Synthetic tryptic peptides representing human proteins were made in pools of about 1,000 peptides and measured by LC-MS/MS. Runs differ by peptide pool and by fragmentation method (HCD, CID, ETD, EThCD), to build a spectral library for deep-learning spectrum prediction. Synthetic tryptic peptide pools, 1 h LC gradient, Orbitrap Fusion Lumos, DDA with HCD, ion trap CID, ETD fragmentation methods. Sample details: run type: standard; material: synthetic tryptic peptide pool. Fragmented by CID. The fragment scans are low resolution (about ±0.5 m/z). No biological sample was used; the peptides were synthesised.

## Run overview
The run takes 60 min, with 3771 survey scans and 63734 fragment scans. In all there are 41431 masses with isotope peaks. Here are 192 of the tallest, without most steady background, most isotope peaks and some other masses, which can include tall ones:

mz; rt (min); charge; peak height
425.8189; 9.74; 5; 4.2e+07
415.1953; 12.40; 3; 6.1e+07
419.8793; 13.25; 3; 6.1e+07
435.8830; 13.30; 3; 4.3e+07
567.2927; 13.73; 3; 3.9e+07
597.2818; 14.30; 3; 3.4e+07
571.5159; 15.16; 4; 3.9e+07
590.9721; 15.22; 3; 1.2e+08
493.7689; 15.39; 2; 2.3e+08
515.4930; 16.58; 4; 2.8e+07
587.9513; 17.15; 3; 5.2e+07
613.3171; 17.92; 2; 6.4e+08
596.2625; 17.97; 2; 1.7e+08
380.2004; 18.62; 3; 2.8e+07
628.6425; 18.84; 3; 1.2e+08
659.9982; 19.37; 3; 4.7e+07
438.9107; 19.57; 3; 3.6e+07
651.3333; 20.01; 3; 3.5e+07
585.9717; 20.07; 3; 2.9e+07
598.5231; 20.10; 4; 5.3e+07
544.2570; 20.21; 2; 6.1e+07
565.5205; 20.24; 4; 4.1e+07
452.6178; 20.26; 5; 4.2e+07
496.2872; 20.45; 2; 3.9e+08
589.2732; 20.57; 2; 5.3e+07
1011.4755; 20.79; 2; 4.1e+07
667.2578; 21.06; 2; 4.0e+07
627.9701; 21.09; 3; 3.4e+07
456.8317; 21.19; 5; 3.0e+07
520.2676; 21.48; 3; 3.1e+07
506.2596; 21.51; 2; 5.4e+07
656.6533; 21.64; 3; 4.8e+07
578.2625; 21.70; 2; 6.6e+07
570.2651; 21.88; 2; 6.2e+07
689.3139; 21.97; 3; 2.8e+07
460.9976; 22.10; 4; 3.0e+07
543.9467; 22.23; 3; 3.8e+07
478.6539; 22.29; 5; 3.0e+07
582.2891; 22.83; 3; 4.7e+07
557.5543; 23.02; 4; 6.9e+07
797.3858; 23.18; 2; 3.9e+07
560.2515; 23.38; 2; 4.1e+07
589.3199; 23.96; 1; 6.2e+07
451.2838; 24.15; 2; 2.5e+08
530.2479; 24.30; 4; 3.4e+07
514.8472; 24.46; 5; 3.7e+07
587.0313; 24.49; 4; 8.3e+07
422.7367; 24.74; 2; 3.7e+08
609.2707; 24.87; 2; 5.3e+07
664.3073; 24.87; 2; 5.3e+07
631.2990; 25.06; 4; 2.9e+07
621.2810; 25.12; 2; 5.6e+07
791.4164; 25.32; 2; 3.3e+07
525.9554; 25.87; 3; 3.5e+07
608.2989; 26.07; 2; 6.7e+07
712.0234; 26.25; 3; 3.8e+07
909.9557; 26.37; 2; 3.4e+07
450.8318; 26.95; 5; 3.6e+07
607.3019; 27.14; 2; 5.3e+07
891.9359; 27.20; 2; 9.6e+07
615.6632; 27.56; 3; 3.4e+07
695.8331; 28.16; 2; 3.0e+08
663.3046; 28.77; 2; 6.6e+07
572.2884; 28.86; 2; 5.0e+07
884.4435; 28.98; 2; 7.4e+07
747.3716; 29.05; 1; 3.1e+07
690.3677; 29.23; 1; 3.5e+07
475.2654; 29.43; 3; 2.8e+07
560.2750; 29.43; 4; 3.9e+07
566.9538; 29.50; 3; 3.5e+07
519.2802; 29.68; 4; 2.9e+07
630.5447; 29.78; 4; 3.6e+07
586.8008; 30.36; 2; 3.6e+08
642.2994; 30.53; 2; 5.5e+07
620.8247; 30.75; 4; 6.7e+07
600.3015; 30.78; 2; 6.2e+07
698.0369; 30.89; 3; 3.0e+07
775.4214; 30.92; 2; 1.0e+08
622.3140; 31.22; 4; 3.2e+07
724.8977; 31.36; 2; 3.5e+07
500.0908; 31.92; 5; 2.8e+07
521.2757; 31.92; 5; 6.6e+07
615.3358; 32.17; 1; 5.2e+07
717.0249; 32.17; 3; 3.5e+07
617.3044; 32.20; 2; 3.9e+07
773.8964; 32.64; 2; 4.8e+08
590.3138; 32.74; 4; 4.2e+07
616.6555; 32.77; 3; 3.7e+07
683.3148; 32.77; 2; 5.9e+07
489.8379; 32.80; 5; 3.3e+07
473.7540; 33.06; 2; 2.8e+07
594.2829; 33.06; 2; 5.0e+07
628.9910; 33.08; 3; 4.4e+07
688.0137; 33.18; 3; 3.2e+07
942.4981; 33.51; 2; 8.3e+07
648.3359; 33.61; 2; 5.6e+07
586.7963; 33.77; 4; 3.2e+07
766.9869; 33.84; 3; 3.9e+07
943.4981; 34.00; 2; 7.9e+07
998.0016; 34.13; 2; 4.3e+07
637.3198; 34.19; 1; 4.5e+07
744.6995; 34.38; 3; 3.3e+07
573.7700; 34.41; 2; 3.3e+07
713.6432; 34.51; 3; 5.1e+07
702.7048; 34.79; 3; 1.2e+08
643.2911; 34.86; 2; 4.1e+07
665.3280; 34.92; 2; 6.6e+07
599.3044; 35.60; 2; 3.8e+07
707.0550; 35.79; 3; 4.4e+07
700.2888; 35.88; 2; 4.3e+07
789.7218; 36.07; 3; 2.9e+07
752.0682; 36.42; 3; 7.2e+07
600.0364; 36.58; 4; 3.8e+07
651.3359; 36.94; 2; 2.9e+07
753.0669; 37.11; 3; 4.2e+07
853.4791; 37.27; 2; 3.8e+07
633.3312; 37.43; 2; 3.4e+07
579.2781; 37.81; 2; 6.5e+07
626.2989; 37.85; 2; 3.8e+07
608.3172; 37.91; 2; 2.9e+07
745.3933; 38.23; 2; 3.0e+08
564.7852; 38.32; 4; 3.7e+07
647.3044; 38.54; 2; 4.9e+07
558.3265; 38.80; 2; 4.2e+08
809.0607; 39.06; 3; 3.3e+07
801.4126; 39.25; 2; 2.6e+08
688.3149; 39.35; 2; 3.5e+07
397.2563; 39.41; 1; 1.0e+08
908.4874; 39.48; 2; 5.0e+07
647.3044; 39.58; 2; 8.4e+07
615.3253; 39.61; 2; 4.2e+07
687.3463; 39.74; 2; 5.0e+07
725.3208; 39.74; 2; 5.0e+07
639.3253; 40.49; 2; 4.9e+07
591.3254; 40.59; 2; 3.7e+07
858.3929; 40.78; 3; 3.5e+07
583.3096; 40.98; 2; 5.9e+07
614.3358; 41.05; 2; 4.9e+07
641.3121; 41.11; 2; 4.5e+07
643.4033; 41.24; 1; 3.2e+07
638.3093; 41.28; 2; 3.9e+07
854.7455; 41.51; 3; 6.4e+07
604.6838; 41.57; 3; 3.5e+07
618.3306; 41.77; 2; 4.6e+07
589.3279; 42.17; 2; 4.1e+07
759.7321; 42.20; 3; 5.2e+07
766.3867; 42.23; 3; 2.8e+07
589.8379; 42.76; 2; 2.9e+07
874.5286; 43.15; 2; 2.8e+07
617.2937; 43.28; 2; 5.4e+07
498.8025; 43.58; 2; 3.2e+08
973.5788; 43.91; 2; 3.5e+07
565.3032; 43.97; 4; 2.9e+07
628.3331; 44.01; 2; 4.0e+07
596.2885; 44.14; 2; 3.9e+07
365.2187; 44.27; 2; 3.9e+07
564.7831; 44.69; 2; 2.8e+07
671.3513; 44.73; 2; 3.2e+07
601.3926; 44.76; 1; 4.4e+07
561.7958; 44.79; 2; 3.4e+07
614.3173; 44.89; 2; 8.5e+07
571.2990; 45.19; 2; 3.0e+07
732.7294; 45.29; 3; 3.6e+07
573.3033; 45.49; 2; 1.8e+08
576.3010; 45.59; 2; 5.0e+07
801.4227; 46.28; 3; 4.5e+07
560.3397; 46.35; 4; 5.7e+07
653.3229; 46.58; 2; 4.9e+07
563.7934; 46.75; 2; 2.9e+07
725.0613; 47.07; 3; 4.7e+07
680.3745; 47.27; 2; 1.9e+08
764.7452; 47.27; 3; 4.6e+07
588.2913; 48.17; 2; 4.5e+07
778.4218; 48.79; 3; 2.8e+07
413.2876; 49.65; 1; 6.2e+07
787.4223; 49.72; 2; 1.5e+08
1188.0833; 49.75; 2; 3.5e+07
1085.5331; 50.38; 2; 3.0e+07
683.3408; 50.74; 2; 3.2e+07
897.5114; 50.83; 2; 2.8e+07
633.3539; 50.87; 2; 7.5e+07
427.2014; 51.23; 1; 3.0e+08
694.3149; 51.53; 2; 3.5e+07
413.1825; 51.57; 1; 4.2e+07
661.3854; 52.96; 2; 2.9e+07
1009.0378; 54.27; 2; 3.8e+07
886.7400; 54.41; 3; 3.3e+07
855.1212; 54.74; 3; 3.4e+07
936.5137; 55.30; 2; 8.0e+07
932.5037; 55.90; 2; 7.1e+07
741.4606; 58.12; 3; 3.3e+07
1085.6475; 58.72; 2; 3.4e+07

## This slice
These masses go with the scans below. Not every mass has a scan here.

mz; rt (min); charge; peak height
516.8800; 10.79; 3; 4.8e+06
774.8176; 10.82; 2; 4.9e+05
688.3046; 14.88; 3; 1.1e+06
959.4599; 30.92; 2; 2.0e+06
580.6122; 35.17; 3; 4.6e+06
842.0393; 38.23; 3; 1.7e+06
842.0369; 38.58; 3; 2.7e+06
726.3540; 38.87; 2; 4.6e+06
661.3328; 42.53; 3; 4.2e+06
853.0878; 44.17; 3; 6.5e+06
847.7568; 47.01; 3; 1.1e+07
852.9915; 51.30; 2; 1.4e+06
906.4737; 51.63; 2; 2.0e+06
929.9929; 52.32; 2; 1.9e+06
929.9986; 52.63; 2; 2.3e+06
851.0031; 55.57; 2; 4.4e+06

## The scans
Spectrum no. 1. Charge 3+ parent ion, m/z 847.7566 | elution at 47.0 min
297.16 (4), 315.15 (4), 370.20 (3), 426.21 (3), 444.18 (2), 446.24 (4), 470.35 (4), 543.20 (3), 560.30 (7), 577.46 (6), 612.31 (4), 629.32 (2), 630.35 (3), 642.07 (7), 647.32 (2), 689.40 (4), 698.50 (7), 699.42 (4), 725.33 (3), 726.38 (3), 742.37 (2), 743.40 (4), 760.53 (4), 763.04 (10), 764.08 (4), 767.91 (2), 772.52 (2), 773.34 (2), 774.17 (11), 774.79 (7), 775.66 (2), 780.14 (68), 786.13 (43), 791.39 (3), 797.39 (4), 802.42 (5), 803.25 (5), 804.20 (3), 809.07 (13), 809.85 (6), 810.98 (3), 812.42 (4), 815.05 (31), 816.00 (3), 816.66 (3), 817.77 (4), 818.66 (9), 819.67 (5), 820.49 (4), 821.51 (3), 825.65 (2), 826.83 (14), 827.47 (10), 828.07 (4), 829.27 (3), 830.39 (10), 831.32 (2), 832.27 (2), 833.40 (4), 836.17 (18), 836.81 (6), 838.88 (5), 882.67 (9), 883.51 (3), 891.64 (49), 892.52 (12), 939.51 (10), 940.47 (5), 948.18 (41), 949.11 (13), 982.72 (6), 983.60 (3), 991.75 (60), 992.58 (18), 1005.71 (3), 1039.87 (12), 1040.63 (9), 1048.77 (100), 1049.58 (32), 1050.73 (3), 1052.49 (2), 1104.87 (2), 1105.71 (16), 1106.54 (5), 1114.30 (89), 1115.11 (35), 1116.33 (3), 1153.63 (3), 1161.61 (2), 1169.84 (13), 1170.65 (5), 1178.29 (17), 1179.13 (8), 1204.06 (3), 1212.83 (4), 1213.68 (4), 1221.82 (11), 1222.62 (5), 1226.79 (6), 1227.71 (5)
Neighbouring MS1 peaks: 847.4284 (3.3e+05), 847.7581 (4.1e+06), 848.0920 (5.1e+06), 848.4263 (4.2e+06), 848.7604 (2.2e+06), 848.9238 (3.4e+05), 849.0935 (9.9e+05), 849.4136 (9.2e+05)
Peak annotations: y7 = 802.42, y8 = 939.51, y9 = 1052.49, y10 = 1153.63, y13(2+) = 763.04, y14(2+) = 826.83, y15(2+) = 891.64, y16(2+) = 948.18, y19(2+) = 1114.30, y20(2+) = 1178.29, y20(3+) = 786.13, y21(2+) = 1221.82, y21(3+) = 815.05, b3 = 315.15, b6 = 647.32, y15-H2O(2+) = 882.67, y17(2+) or b17(2+) = 991.75, y18(2+) or b18(2+) = 1048.77, y8 isotope = 940.47
Interpretation: VSQMNSLEQELETIHLENEGLK (99%)

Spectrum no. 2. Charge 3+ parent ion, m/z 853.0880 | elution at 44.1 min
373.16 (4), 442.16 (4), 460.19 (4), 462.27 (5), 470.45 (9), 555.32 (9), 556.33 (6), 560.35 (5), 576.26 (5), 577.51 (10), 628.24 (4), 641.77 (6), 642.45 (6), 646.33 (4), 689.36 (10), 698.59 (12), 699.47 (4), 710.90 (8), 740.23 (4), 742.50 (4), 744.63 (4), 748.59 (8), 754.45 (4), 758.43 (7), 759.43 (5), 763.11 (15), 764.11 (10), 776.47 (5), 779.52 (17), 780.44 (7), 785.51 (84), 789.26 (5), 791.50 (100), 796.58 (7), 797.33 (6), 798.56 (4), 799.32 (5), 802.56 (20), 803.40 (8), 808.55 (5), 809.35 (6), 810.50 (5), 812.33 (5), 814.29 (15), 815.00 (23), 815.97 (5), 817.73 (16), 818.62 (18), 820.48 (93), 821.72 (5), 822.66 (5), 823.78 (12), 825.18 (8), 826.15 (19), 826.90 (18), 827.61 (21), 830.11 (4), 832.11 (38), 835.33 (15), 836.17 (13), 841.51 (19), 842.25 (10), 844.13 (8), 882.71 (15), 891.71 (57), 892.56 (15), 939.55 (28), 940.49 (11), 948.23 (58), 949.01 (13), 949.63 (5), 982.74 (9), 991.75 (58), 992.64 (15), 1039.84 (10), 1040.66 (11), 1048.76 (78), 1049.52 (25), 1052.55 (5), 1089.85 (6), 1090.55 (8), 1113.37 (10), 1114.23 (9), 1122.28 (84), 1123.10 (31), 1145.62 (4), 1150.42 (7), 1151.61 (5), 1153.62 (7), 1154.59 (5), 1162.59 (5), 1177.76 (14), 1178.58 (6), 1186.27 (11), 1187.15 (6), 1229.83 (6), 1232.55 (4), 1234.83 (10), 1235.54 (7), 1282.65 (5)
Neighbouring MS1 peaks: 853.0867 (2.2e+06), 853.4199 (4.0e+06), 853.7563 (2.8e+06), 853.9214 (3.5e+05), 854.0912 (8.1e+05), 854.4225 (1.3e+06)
Relative to scan 1, the neutral mass is about 15.99 Da heavier. Shared peaks include scan 1's y7, y8, y9, y10, y13(2+), y14(2+), y15(2+) and y16(2+). Moved by the same mass, divided by the ion's charge: scan 1's y19(2+) to 1122.28, y20(2+) to 1186.27, y20(3+) to 791.50, y21(2+) to 1229.83, y21(3+) to 820.48.
Peak annotations: y5 = 560.35, y6 = 689.36, y7 = 802.56, y8 = 939.55, y8(2+) = 470.45, y9 = 1052.55, y10 = 1153.62, y10(2+) = 577.51, y11 = 1282.65, y12(2+) = 698.59, y13(2+) = 763.11, y14(2+) = 826.90, y15(2+) = 891.71, y16(2+) = 948.23, y17(2+) = 991.75, y18(2+) = 1048.76, y19(2+) = 1122.28, y19(3+) = 748.59, y20(2+) = 1186.27, y20(3+) = 791.50, y21(2+) = 1229.83, y21(3+) = 820.48, b4 = 462.27, b5 = 576.26, b7 = 776.47, b10 = 1162.59, b7-H2O = 758.43, y7 isotope = 803.40, y8 isotope = 940.49, y10 isotope = 1154.59
Interpretation: VSQM(ox)NSLEQELETIHLENEGLK (99%)

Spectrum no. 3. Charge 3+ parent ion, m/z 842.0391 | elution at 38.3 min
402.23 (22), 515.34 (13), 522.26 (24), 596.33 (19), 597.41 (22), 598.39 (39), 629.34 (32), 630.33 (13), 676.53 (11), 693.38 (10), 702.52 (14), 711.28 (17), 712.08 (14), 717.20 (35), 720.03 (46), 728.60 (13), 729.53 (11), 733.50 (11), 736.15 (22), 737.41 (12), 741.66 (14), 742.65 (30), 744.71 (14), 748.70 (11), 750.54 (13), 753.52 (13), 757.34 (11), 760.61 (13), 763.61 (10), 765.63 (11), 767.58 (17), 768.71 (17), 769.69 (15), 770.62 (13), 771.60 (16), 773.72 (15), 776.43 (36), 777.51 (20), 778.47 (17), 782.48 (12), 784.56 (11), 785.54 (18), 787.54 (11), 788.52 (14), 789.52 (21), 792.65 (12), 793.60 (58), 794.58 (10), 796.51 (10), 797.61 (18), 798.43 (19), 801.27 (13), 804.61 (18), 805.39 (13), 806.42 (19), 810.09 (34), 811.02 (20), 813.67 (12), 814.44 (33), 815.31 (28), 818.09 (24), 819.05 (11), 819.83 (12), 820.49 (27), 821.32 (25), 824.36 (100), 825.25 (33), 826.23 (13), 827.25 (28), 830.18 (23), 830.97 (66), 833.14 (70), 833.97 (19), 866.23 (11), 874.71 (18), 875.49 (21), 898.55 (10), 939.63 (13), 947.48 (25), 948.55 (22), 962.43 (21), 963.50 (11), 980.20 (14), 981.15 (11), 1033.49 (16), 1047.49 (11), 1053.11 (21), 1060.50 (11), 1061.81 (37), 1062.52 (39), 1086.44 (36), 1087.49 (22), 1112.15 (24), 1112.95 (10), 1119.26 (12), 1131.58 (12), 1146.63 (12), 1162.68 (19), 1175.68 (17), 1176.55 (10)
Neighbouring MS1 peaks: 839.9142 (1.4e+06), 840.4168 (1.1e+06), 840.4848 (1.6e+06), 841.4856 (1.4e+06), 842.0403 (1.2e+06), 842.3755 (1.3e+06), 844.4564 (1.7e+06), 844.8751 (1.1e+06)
Peak annotations: y3 = 402.23, y4 = 515.34, y5 = 629.34, y6 = 776.43, y7 = 962.43, y10(2+) = 676.53, y11(2+) = 720.03, y16(2+) = 980.20, y18(2+) = 1112.15, b10 = 1086.44, b20(2+) = 1175.68, b18(2+) or y17(2+) = 1061.81, y5 isotope = 630.33, y6 isotope = 777.51, y7 isotope = 963.50, b10 isotope = 1087.49
Interpretation: N(deam)GETYNGHLVSC(cam)DNWM(ox)NINLR (90%); else NGETYN(deam)GHLVSC(cam)DNWM(ox)NINLR (5%)

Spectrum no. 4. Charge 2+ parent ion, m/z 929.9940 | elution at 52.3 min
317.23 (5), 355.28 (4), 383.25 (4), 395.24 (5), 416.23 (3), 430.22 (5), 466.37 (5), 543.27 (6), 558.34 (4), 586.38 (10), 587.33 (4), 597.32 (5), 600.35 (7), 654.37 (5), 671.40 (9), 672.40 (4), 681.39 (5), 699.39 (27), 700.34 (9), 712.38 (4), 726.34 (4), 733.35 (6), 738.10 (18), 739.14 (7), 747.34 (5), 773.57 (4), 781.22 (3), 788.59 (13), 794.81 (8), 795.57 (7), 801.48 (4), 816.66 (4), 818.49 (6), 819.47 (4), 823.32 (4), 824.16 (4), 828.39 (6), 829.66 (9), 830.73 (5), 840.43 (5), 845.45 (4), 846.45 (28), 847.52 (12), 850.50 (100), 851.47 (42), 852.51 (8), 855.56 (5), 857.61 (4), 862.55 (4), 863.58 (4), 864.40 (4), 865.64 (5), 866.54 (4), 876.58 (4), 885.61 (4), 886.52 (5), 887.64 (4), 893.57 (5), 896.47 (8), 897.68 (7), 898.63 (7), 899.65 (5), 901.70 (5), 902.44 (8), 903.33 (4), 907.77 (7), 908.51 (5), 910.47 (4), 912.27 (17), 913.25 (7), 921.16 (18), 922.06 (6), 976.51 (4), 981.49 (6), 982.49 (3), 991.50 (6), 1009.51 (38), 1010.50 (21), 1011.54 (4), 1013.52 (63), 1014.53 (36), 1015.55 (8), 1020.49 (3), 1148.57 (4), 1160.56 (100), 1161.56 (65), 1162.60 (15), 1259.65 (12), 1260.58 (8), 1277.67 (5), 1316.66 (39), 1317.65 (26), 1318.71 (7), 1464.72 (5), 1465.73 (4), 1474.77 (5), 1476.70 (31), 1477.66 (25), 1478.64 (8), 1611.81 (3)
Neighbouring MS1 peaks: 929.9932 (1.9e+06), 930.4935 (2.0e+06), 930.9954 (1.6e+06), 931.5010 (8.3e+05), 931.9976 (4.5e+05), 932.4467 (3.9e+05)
Peak annotations: y3 = 395.24, y4 = 466.37, y8 = 850.50, y9 = 1013.52, y10 = 1160.56, y11 = 1259.65, y12 = 1316.66, y13 = 1476.70, y14(2+) = 788.59, b4 = 383.25, b5 = 543.27, b6 = 600.35, b7 = 699.39, b8 = 846.45, b9 = 1009.51, b14 = 1464.72, b15 = 1611.81, b7-H2O = 681.39, b8-H2O = 828.39, b9-H2O = 991.50, a4 = 355.28, a7 = 671.40, a8 = 818.49, a9 = 981.49, prec-H2O(2+) = 921.16, b7 isotope = 700.34, b8 isotope = 847.52, y8 isotope = 851.47, b9 isotope = 1010.50, y9 isotope = 1014.53, y10 isotope = 1161.56, y11 isotope = 1260.58, y12 isotope = 1317.65, b14 isotope = 1465.73, y13 isotope = 1477.66
Interpretation: IGIVC(cam)GVFYPSSLAFTK (99%)

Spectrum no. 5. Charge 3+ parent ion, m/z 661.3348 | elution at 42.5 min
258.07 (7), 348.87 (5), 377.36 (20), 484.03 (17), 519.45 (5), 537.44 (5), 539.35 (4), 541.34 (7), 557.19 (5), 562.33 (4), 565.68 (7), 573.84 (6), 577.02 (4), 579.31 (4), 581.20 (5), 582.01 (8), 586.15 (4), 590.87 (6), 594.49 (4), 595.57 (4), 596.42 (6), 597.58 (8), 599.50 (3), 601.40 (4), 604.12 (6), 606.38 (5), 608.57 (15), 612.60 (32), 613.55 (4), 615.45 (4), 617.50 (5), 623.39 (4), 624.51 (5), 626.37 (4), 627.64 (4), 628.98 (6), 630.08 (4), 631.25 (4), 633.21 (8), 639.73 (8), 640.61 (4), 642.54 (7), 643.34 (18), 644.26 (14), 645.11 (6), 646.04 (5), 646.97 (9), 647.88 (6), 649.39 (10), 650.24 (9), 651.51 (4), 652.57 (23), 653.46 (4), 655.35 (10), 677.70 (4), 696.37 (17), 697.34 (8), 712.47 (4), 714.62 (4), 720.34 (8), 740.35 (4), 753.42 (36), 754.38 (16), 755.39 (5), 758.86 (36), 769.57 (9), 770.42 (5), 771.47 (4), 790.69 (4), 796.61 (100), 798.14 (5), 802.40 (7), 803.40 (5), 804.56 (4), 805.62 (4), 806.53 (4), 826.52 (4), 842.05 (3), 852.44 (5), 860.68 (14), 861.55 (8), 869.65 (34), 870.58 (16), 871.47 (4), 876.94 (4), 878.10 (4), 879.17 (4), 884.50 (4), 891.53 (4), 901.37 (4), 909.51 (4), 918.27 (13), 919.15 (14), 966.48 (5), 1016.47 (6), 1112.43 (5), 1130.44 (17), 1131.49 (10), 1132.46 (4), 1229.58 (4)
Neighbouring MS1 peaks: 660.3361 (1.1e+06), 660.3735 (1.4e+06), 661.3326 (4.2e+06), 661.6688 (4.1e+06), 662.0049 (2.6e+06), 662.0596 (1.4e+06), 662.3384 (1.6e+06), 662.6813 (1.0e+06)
Peak annotations: y6 = 696.37, y7 = 753.42, y7(2+) = 377.36, y8 = 852.44, y10 = 966.48, y15(2+) = 769.57, y17(2+) = 869.65, y18(3+) = 612.60, b7 = 802.40, b8 = 901.37, b9 = 1016.47, b11 = 1130.44, b12 = 1229.58, y17-H2O(2+) = 860.68, y10(2+) or y4 = 484.03, y18(2+) or b18(2+) = 918.27, y6 isotope = 697.34, y7 isotope = 754.38, b11 isotope = 1131.49
Interpretation: FPSLDIEVDGGVGPDTVHK (99%)

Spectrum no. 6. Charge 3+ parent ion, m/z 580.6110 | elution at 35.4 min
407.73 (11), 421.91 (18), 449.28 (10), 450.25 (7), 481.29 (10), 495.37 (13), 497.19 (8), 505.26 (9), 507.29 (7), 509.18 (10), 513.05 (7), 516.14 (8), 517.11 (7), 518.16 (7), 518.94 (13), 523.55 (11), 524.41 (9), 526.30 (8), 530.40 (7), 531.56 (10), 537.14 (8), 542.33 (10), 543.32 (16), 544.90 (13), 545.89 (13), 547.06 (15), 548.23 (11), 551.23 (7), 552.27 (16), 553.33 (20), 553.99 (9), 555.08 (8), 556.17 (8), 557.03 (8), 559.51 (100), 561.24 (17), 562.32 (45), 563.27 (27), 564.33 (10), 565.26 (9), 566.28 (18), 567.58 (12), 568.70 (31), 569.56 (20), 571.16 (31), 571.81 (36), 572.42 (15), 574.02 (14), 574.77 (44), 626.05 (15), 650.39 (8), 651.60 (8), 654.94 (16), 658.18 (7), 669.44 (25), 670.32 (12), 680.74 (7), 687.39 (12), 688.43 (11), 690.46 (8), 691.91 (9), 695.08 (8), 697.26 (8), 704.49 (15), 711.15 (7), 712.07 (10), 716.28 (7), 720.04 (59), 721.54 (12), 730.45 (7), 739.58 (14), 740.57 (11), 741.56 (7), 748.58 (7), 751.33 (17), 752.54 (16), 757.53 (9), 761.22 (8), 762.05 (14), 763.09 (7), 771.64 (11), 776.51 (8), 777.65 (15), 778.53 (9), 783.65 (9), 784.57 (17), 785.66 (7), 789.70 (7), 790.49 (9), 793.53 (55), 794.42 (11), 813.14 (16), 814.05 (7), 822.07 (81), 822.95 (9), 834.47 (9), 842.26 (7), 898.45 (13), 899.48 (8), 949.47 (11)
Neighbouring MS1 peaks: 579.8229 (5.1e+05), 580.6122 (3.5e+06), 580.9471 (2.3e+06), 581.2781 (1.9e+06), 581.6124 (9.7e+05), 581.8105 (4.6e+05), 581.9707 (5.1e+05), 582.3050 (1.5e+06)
Peak annotations: y5 = 650.39, y6 = 751.33, y7 = 898.45, y8(2+) = 518.16, y11(2+) = 626.05, y12(2+) = 669.44, y13(2+) = 720.04, y14(2+) = 793.53, y15(2+) = 822.07, b9 = 842.26, b9(2+) = 421.91, b10(2+) = 495.37, b11(2+) = 545.89, b13(2+) = 654.94, b14(2+) = 704.49, y9(2+) or b6 = 547.06, prec-H2O(3+) = 574.77, y7 isotope = 899.48
Interpretation: PGFTSGTGHFTAM(ox)VWK (99%)

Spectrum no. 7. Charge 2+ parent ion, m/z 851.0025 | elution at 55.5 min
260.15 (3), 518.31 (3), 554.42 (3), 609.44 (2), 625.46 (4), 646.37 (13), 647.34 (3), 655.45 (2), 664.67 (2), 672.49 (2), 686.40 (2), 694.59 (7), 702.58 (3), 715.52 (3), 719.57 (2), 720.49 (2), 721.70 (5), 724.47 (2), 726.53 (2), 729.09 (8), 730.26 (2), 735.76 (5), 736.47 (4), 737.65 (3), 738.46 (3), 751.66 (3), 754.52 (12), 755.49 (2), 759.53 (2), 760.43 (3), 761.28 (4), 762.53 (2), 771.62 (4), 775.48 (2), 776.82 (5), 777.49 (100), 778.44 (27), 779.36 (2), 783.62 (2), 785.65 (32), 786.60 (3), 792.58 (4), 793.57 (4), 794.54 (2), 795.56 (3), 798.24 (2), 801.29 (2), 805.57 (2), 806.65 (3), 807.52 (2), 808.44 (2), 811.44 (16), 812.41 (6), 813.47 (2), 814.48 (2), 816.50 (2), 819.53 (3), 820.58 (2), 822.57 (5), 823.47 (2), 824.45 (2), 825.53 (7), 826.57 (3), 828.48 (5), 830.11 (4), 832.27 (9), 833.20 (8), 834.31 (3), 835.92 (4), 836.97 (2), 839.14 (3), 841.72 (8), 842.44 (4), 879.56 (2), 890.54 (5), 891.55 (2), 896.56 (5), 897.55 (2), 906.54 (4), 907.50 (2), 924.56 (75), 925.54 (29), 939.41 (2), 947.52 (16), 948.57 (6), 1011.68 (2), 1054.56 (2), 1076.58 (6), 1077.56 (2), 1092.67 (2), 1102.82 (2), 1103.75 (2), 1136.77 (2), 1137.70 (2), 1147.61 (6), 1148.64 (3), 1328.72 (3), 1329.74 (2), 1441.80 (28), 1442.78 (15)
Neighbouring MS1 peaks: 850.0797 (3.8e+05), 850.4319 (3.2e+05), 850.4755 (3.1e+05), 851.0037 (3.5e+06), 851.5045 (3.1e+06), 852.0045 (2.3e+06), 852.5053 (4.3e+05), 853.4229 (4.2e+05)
Peak annotations: y2 = 260.15, y5 = 609.44, y7 = 777.49, y8 = 890.54, y9 = 947.52, y10 = 1076.58, y11 = 1147.61, b5 = 554.42, b6 = 625.46, b7 = 754.52, b8 = 811.44, b9 = 924.56, b11 = 1092.67, b13 = 1328.72, b14 = 1441.80, b15(2+) = 785.65, y7-NH3 = 760.43, b7-H2O = 736.47, b9-H2O = 906.54, a9 = 896.56, b7 isotope = 755.49, y7 isotope = 778.44, b8 isotope = 812.41, y8 isotope = 891.55, b9-H2O isotope = 907.50, b9 isotope = 925.54, y9 isotope = 948.57, y10 isotope = 1077.56, y11 isotope = 1148.64, b13 isotope = 1329.74, b14 isotope = 1442.78
Interpretation: VVELLAEGIPAHVIQL (99%)

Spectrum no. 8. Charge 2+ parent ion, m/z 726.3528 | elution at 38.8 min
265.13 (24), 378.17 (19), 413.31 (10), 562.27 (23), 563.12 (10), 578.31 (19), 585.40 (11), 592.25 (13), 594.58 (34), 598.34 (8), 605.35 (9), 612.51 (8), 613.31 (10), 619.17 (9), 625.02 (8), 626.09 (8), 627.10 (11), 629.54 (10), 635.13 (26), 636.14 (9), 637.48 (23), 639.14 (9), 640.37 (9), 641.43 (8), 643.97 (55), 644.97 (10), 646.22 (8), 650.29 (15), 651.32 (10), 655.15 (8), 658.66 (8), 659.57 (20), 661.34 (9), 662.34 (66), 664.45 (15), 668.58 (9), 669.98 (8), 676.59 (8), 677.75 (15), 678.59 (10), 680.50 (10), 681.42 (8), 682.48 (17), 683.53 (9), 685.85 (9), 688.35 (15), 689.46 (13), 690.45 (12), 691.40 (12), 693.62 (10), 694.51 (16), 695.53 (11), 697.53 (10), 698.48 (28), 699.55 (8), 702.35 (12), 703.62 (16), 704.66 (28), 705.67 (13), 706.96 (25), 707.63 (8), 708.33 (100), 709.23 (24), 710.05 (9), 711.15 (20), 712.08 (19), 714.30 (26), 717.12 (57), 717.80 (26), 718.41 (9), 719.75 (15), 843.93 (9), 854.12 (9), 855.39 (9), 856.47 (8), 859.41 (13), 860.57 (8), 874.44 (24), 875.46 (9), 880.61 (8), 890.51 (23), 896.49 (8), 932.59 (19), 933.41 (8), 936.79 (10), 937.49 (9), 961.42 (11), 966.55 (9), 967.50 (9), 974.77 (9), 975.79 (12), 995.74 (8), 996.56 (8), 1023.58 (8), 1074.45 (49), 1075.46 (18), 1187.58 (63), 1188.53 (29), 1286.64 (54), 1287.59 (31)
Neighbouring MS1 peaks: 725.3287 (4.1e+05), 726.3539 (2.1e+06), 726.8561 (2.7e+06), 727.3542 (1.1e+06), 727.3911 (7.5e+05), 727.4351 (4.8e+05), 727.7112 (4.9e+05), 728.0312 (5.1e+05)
Peak annotations: y2 = 265.13, y3 = 378.17, y5 = 578.31, y8 = 890.51, b4 = 562.27, b7 = 874.44, b8 = 961.42, b9 = 1074.45, b10 = 1187.58, b10(2+) = 594.58, b11 = 1286.64, b11(2+) = 643.97, y6-H2O = 688.35, prec-H2O(2+) = 717.12, b4 isotope = 563.12, b7 isotope = 875.46, b9 isotope = 1075.46, b10 isotope = 1188.53, b11 isotope = 1287.59
Interpretation: YHFNPSQSILVM(ox) (99%)

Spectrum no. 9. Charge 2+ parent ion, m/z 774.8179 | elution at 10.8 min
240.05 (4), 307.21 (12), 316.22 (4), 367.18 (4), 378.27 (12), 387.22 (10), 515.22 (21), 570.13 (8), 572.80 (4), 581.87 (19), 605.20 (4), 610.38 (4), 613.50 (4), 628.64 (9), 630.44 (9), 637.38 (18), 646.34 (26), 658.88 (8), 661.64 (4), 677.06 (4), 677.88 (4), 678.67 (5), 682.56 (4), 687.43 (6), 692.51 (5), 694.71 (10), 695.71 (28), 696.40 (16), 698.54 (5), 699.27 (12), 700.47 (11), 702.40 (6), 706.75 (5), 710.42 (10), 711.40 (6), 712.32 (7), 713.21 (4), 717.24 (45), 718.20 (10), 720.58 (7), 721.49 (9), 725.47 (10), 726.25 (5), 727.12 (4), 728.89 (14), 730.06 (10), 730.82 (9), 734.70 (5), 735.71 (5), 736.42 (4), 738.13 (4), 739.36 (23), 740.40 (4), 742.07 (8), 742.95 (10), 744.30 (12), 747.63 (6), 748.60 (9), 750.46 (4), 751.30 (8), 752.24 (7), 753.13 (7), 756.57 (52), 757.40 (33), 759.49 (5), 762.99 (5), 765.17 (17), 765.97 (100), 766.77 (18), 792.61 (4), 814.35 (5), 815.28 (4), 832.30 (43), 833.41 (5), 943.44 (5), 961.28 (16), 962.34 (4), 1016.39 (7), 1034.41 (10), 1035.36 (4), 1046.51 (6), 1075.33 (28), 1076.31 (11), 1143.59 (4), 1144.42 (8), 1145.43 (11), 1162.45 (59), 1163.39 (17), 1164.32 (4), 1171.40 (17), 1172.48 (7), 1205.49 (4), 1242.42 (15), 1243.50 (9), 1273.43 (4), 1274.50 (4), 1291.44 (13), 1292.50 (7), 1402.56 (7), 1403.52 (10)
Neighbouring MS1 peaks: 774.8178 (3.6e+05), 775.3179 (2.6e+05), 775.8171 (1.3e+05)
Peak annotations: y2 = 307.21, y3 = 378.27, y4 = 515.22, y7 = 832.30, y8 = 961.28, y9 = 1075.33, y10 = 1162.45, y10(2+) = 581.87, y11 = 1291.44, y11(2+) = 646.34, y12(2+) = 695.71, y13(2+) = 739.36, b4 = 387.22, b10 = 1034.41, b11 = 1171.40, b12 = 1242.42, b13 = 1402.56, y10-H2O = 1144.42, y11-H2O = 1273.43, y11-H2O(2+) = 637.38, b3-H2O = 240.05, b6-H2O = 570.13, b10-H2O = 1016.39, b7-H2O or y6-H2O = 699.27, y6 or b7 = 717.24, prec-H2O(2+) = 765.97, y7 isotope = 833.41, y8 isotope = 962.34, b10 isotope = 1035.36, y9 isotope = 1076.31, y10 isotope = 1163.39, b11 isotope = 1172.48, b12 isotope = 1243.50, y11 isotope = 1292.50
Interpretation: ASVESNEDSDHAC(cam)K (99%)

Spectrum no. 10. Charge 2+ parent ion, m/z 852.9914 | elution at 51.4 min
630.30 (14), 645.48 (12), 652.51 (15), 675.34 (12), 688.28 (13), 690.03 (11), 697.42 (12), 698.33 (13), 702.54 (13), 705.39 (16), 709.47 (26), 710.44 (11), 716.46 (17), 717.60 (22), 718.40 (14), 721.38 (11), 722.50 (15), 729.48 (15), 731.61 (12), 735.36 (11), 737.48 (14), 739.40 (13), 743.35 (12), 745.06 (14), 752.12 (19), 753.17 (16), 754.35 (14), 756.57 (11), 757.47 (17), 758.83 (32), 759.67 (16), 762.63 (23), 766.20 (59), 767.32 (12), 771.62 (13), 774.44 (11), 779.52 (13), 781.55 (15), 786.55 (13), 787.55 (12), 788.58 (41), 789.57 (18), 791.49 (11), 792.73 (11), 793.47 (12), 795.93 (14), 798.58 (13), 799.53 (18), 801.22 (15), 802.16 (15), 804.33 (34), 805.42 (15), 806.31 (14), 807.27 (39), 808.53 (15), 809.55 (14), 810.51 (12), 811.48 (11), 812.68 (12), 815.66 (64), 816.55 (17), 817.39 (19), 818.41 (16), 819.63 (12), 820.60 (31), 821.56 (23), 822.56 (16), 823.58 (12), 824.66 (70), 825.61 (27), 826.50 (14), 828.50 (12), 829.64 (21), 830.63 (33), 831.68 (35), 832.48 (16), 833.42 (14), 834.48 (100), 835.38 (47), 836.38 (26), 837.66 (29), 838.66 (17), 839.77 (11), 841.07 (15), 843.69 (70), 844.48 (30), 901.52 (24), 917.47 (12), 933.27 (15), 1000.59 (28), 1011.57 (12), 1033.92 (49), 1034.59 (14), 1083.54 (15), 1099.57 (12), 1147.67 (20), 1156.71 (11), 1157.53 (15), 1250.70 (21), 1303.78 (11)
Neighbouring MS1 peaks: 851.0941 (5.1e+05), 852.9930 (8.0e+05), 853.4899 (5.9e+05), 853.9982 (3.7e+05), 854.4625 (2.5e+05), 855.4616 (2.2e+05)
Peak annotations: y7 = 705.39, y8 = 804.33, y9 = 917.47, b6 = 675.34, b7 = 788.58, b8 = 901.52, b9 = 1000.59, b10 = 1147.67, b12 = 1303.78, b14(2+) = 766.20, b15(2+) = 815.66, prec-H2O(2+) = 843.69, b7 isotope = 789.57, y8 isotope = 805.42
Interpretation: AKYLAQIIVM(ox)GVQVVG (99%)

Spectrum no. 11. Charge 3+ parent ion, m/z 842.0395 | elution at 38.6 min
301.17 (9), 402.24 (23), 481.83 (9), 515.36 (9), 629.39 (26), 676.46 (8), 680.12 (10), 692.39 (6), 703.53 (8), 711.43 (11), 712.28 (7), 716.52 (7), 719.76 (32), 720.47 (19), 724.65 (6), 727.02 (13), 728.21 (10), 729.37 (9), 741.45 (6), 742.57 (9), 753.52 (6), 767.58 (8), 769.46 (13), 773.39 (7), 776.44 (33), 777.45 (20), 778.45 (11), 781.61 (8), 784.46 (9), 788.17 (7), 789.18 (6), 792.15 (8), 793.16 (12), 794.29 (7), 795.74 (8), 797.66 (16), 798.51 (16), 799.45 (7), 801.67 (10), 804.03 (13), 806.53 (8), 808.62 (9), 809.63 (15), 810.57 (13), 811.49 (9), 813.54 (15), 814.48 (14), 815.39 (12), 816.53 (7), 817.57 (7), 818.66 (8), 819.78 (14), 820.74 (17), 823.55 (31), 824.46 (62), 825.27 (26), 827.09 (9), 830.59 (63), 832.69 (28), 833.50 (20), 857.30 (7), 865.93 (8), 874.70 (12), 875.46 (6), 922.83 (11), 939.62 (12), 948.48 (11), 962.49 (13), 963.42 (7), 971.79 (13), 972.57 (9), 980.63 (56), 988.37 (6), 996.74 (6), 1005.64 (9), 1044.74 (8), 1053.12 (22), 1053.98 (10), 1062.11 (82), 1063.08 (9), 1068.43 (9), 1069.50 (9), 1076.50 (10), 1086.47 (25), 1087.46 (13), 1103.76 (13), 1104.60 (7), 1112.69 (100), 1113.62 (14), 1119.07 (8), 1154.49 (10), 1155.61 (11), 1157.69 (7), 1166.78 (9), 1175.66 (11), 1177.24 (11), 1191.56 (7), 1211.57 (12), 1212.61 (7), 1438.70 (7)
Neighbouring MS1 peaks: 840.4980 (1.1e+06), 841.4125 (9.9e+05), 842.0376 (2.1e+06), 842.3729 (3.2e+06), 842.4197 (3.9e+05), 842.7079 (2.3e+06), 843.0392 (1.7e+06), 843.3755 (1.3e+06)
The same precursor as scan 3 and at about the same time. A modification may sit on another residue here, which would move the fragments between the two sites. Recurring here: scan 3's y3, y4, y5, y6, y7, y10(2+), y11(2+) and y16(2+).
Peak annotations: y3 = 402.24, y4 = 515.36, y5 = 629.39, y6 = 776.44, y7 = 962.49, y7(2+) = 481.83, y8 = 1076.50, y9 = 1191.56, y10(2+) = 676.46, y11 = 1438.70, y11(2+) = 719.76, y12(2+) = 769.46, y16(2+) = 980.63, y18(2+) = 1112.69, y19(2+) = 1177.24, b3 = 301.17, b10 = 1086.47, b16(2+) = 948.48, b17(2+) = 1005.64, b19(2+) = 1119.07, b20(2+) = 1175.66, b8-NH3 = 857.30, b15-H2O(2+) = 865.93, b18-H2O(2+) or y17-H2O(2+) = 1053.12, y17(2+) or b18(2+) = 1062.11, y6 isotope = 777.45, y7 isotope = 963.42, b10 isotope = 1087.46
Interpretation: NGETYN(deam)GHLVSC(cam)DNWM(ox)NINLR (98%)

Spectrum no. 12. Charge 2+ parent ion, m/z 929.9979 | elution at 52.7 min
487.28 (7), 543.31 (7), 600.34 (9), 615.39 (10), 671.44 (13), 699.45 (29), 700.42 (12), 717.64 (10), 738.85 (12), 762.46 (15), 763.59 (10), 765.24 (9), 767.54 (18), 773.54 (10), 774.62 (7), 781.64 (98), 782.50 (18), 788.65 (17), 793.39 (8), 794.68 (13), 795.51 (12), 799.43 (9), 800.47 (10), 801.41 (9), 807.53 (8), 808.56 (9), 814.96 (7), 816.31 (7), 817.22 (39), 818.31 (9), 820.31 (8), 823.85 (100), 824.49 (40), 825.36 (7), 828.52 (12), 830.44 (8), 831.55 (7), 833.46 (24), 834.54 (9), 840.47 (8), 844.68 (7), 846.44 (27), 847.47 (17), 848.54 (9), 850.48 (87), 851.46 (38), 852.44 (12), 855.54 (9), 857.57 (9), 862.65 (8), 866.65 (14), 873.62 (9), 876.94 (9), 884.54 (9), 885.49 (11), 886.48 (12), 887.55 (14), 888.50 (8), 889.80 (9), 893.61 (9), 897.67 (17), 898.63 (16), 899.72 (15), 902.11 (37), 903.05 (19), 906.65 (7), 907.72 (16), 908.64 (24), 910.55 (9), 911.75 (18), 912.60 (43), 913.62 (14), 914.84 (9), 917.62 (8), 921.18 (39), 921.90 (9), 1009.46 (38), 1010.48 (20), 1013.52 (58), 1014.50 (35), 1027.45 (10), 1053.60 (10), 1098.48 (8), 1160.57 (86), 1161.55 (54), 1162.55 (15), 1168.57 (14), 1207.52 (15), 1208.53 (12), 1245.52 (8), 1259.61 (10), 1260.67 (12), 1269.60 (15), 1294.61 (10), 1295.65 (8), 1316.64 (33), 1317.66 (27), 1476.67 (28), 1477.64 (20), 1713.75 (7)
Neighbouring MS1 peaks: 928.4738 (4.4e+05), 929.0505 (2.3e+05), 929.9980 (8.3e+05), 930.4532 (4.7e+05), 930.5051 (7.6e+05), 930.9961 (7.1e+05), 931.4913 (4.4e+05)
Same precursor as scan 4 and at about the same time. Recurring here: scan 4's b8, b9, y8, y9, y10, y11, y12 and y13.
Peak annotations: y8 = 850.48, y9 = 1013.52, y10 = 1160.57, y11 = 1259.61, y12 = 1316.64, y13 = 1476.67, y13(2+) = 738.85, y16(2+) = 873.62, b5 = 543.31, b6 = 600.34, b7 = 699.45, b8 = 846.44, b9 = 1009.46, y8-NH3 = 833.46, b8-H2O = 828.52, a7 = 671.44, prec-H2O(2+) = 921.18, b7 isotope = 700.42, y8-NH3 isotope = 834.54, b8 isotope = 847.47, y8 isotope = 851.46, b9 isotope = 1010.48, y9 isotope = 1014.50, y10 isotope = 1161.55, y12 isotope = 1317.66, y13 isotope = 1477.64
Interpretation: IGIVC(cam)GVFYPSSLAFTK (99%)

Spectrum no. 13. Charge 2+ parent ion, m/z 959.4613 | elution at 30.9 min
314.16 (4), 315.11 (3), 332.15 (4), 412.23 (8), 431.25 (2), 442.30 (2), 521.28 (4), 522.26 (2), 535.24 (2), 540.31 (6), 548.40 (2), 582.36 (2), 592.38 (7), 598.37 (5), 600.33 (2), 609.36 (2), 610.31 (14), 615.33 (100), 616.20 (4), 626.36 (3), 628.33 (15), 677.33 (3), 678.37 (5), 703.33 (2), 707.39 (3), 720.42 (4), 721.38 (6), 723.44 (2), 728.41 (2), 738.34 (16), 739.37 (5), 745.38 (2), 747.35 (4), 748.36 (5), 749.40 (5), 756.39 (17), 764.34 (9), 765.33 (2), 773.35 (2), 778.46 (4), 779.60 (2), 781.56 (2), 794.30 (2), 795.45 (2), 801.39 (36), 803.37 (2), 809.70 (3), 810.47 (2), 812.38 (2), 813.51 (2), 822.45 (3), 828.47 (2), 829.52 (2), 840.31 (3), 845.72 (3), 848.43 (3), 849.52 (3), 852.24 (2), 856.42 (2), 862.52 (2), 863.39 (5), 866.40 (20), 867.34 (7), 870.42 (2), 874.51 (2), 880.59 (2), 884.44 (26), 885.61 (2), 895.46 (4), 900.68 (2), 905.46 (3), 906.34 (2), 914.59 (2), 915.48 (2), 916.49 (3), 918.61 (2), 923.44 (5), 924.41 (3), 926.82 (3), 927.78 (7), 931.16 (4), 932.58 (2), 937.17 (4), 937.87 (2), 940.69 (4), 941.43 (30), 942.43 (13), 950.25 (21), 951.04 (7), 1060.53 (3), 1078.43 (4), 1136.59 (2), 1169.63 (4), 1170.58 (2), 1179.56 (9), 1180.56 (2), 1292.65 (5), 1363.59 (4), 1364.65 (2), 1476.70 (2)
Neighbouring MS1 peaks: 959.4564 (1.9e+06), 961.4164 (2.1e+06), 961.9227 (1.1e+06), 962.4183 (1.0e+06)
Peak annotations: y5 = 535.24, y7 = 707.39, y8 = 764.34, y9 = 863.39, y11 = 1078.43, y12 = 1179.56, y13 = 1292.65, y14 = 1363.59, y15 = 1476.70, b4 = 442.30, b6 = 626.36, y4-NH3 = 431.25, y8-NH3 = 747.35, y11-H2O = 1060.53, b7-H2O = 721.38, b8-H2O = 822.45, b11-H2O = 1136.59, a6 = 598.37, a8 = 812.38, y8 isotope = 765.33, y12 isotope = 1180.56, y14 isotope = 1364.65
Interpretation: PSQELALTQSVGGDSSADR (99%)

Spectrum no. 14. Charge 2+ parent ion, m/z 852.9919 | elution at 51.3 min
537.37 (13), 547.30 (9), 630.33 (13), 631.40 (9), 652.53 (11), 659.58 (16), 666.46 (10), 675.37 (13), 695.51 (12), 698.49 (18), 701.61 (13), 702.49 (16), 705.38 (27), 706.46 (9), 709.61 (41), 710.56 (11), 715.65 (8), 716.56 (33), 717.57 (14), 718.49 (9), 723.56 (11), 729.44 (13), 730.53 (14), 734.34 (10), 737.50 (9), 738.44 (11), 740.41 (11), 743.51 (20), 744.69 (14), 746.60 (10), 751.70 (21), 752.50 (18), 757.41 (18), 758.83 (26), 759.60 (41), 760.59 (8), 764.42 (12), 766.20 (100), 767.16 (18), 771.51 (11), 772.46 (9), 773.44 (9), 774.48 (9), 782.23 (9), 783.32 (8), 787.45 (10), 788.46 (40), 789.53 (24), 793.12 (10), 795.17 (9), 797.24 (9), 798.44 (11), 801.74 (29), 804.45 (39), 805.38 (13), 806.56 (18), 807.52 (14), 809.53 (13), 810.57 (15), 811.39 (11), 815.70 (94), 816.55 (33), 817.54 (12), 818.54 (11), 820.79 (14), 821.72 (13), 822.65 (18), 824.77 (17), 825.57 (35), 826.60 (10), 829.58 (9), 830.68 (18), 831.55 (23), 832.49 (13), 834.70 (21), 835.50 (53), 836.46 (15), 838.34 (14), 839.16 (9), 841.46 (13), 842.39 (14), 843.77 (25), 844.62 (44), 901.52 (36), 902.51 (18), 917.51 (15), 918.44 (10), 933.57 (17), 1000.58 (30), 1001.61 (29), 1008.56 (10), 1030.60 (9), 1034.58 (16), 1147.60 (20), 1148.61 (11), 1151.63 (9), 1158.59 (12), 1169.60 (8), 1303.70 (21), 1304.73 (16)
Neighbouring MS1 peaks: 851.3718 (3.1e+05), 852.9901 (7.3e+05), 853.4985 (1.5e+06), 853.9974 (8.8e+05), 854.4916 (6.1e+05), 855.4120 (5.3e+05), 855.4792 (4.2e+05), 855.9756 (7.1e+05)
Same precursor as scan 10 and at about the same time. Recurring here: that scan's b9, b10, b12, b14(2+), b15(2+), y7, y8 and y9.
Peak annotations: y7 = 705.38, y8 = 804.45, y9 = 917.51, y10 = 1030.60, y11 = 1158.59, b5 = 547.30, b6 = 675.37, b7 = 788.46, b8 = 901.52, b9 = 1000.58, b10 = 1147.60, b12 = 1303.70, b13(2+) = 716.56, b14(2+) = 766.20, b15(2+) = 815.70, b7-NH3 = 771.51, y7 isotope = 706.46, b7 isotope = 789.53, y8 isotope = 805.38, b8 isotope = 902.51, y9 isotope = 918.44, b10 isotope = 1148.61, b12 isotope = 1304.73
Interpretation: AKYLAQIIVM(ox)GVQVVG (99%)

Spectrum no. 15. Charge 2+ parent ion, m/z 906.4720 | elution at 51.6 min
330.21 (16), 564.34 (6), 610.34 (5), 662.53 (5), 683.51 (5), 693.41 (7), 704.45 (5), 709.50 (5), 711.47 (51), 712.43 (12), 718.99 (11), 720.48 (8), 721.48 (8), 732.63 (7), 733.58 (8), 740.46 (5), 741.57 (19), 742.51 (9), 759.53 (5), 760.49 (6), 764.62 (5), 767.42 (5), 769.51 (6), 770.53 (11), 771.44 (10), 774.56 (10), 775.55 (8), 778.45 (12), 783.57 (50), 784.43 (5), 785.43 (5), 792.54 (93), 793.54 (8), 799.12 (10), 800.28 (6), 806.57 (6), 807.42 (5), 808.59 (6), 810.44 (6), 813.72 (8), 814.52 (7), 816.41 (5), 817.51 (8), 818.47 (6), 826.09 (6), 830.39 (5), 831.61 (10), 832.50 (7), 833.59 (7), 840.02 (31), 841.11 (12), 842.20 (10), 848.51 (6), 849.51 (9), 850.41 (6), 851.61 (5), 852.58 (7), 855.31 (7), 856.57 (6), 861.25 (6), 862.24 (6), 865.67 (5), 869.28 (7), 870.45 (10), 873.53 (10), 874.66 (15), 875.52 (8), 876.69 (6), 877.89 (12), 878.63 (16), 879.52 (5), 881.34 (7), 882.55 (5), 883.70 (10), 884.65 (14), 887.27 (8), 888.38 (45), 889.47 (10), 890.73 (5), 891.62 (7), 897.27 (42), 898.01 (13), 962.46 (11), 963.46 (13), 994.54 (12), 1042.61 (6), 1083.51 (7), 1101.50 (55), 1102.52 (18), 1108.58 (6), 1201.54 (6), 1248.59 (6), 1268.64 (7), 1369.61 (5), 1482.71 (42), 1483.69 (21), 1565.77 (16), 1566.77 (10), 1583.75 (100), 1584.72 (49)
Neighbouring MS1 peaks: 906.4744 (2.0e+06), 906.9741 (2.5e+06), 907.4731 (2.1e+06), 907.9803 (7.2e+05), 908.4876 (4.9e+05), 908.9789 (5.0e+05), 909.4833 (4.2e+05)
Peak annotations: y3 = 330.21, y6 = 704.45, y10 = 1101.50, y11 = 1248.59, y14(2+) = 806.57, b5 = 564.34, b6 = 711.47, b7 = 808.59, b9 = 994.54, b10 = 1108.58, b11 = 1268.64, b12 = 1369.61, b13 = 1482.71, b14 = 1583.75, b14(2+) = 792.54, y10-H2O = 1083.51, b6-H2O = 693.41, b14-H2O = 1565.77, b14-H2O(2+) = 783.57, a6 = 683.51, prec-H2O(2+) = 897.27, b6 isotope = 712.43, y10 isotope = 1102.52, b13 isotope = 1483.69, b14 isotope = 1584.72
Interpretation: VTLHLFPGENC(cam)TLTPL (99%)

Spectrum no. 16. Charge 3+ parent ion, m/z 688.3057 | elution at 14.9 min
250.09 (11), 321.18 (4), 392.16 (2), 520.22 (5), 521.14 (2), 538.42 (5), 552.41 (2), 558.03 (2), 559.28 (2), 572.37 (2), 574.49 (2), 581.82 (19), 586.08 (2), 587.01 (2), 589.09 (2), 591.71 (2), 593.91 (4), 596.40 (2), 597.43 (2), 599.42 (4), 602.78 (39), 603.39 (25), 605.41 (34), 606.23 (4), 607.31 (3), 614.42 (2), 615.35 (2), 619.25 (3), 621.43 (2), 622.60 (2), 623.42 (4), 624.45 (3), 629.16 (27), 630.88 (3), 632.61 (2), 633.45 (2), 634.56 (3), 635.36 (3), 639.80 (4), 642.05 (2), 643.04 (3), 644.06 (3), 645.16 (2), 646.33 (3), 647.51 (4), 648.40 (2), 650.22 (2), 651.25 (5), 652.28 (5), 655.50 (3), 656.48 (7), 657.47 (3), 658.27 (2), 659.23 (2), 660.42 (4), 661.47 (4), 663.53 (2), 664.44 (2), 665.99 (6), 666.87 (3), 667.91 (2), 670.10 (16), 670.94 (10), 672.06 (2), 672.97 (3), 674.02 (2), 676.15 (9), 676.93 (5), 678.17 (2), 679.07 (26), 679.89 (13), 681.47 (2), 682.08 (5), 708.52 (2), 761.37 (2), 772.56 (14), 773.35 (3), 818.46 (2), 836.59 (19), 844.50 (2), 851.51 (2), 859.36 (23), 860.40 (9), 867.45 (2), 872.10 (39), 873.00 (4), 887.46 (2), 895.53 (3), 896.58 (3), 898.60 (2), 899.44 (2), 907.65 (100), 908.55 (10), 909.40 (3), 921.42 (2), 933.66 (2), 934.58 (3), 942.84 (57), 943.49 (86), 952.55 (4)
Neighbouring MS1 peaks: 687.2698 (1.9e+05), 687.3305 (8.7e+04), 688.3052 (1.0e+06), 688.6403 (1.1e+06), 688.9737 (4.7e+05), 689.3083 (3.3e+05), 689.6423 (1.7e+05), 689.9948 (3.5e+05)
Peak annotations: y2 = 250.09, y3 = 321.18, y4 = 392.16, y5 = 520.22, y9 = 859.36, b12(2+) = 602.78, b16(2+) = 772.56, b17(2+) = 836.59, b18(2+) = 872.10, b18(3+) = 581.82, b19(2+) = 907.65, b19(3+) = 605.41, b20(2+) = 942.84, b20(3+) = 629.16, y9 isotope = 860.40
Interpretation: RGSYGSTAHASEPGGQQAAAC(cam) (99%)

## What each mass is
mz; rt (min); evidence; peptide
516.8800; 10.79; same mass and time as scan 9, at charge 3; ASVESNEDSDHAC(cam)K
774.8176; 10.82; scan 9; ASVESNEDSDHAC(cam)K
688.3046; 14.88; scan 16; RGSYGSTAHASEPGGQQAAAC(cam)
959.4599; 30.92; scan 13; PSQELALTQSVGGDSSADR
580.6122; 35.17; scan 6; PGFTSGTGHFTAM(ox)VWK
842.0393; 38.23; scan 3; N(deam)GETYNGHLVSC(cam)DNWM(ox)NINLR (site uncertain)
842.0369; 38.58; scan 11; NGETYN(deam)GHLVSC(cam)DNWM(ox)NINLR
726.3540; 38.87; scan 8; YHFNPSQSILVM(ox)
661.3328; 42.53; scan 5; FPSLDIEVDGGVGPDTVHK
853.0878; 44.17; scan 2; VSQM(ox)NSLEQELETIHLENEGLK
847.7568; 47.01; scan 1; VSQMNSLEQELETIHLENEGLK
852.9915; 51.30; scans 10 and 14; AKYLAQIIVM(ox)GVQVVG
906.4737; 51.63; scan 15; VTLHLFPGENC(cam)TLTPL
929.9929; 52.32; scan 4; IGIVC(cam)GVFYPSSLAFTK
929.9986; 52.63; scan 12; IGIVC(cam)GVFYPSSLAFTK
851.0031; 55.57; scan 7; VVELLAEGIPAHVIQL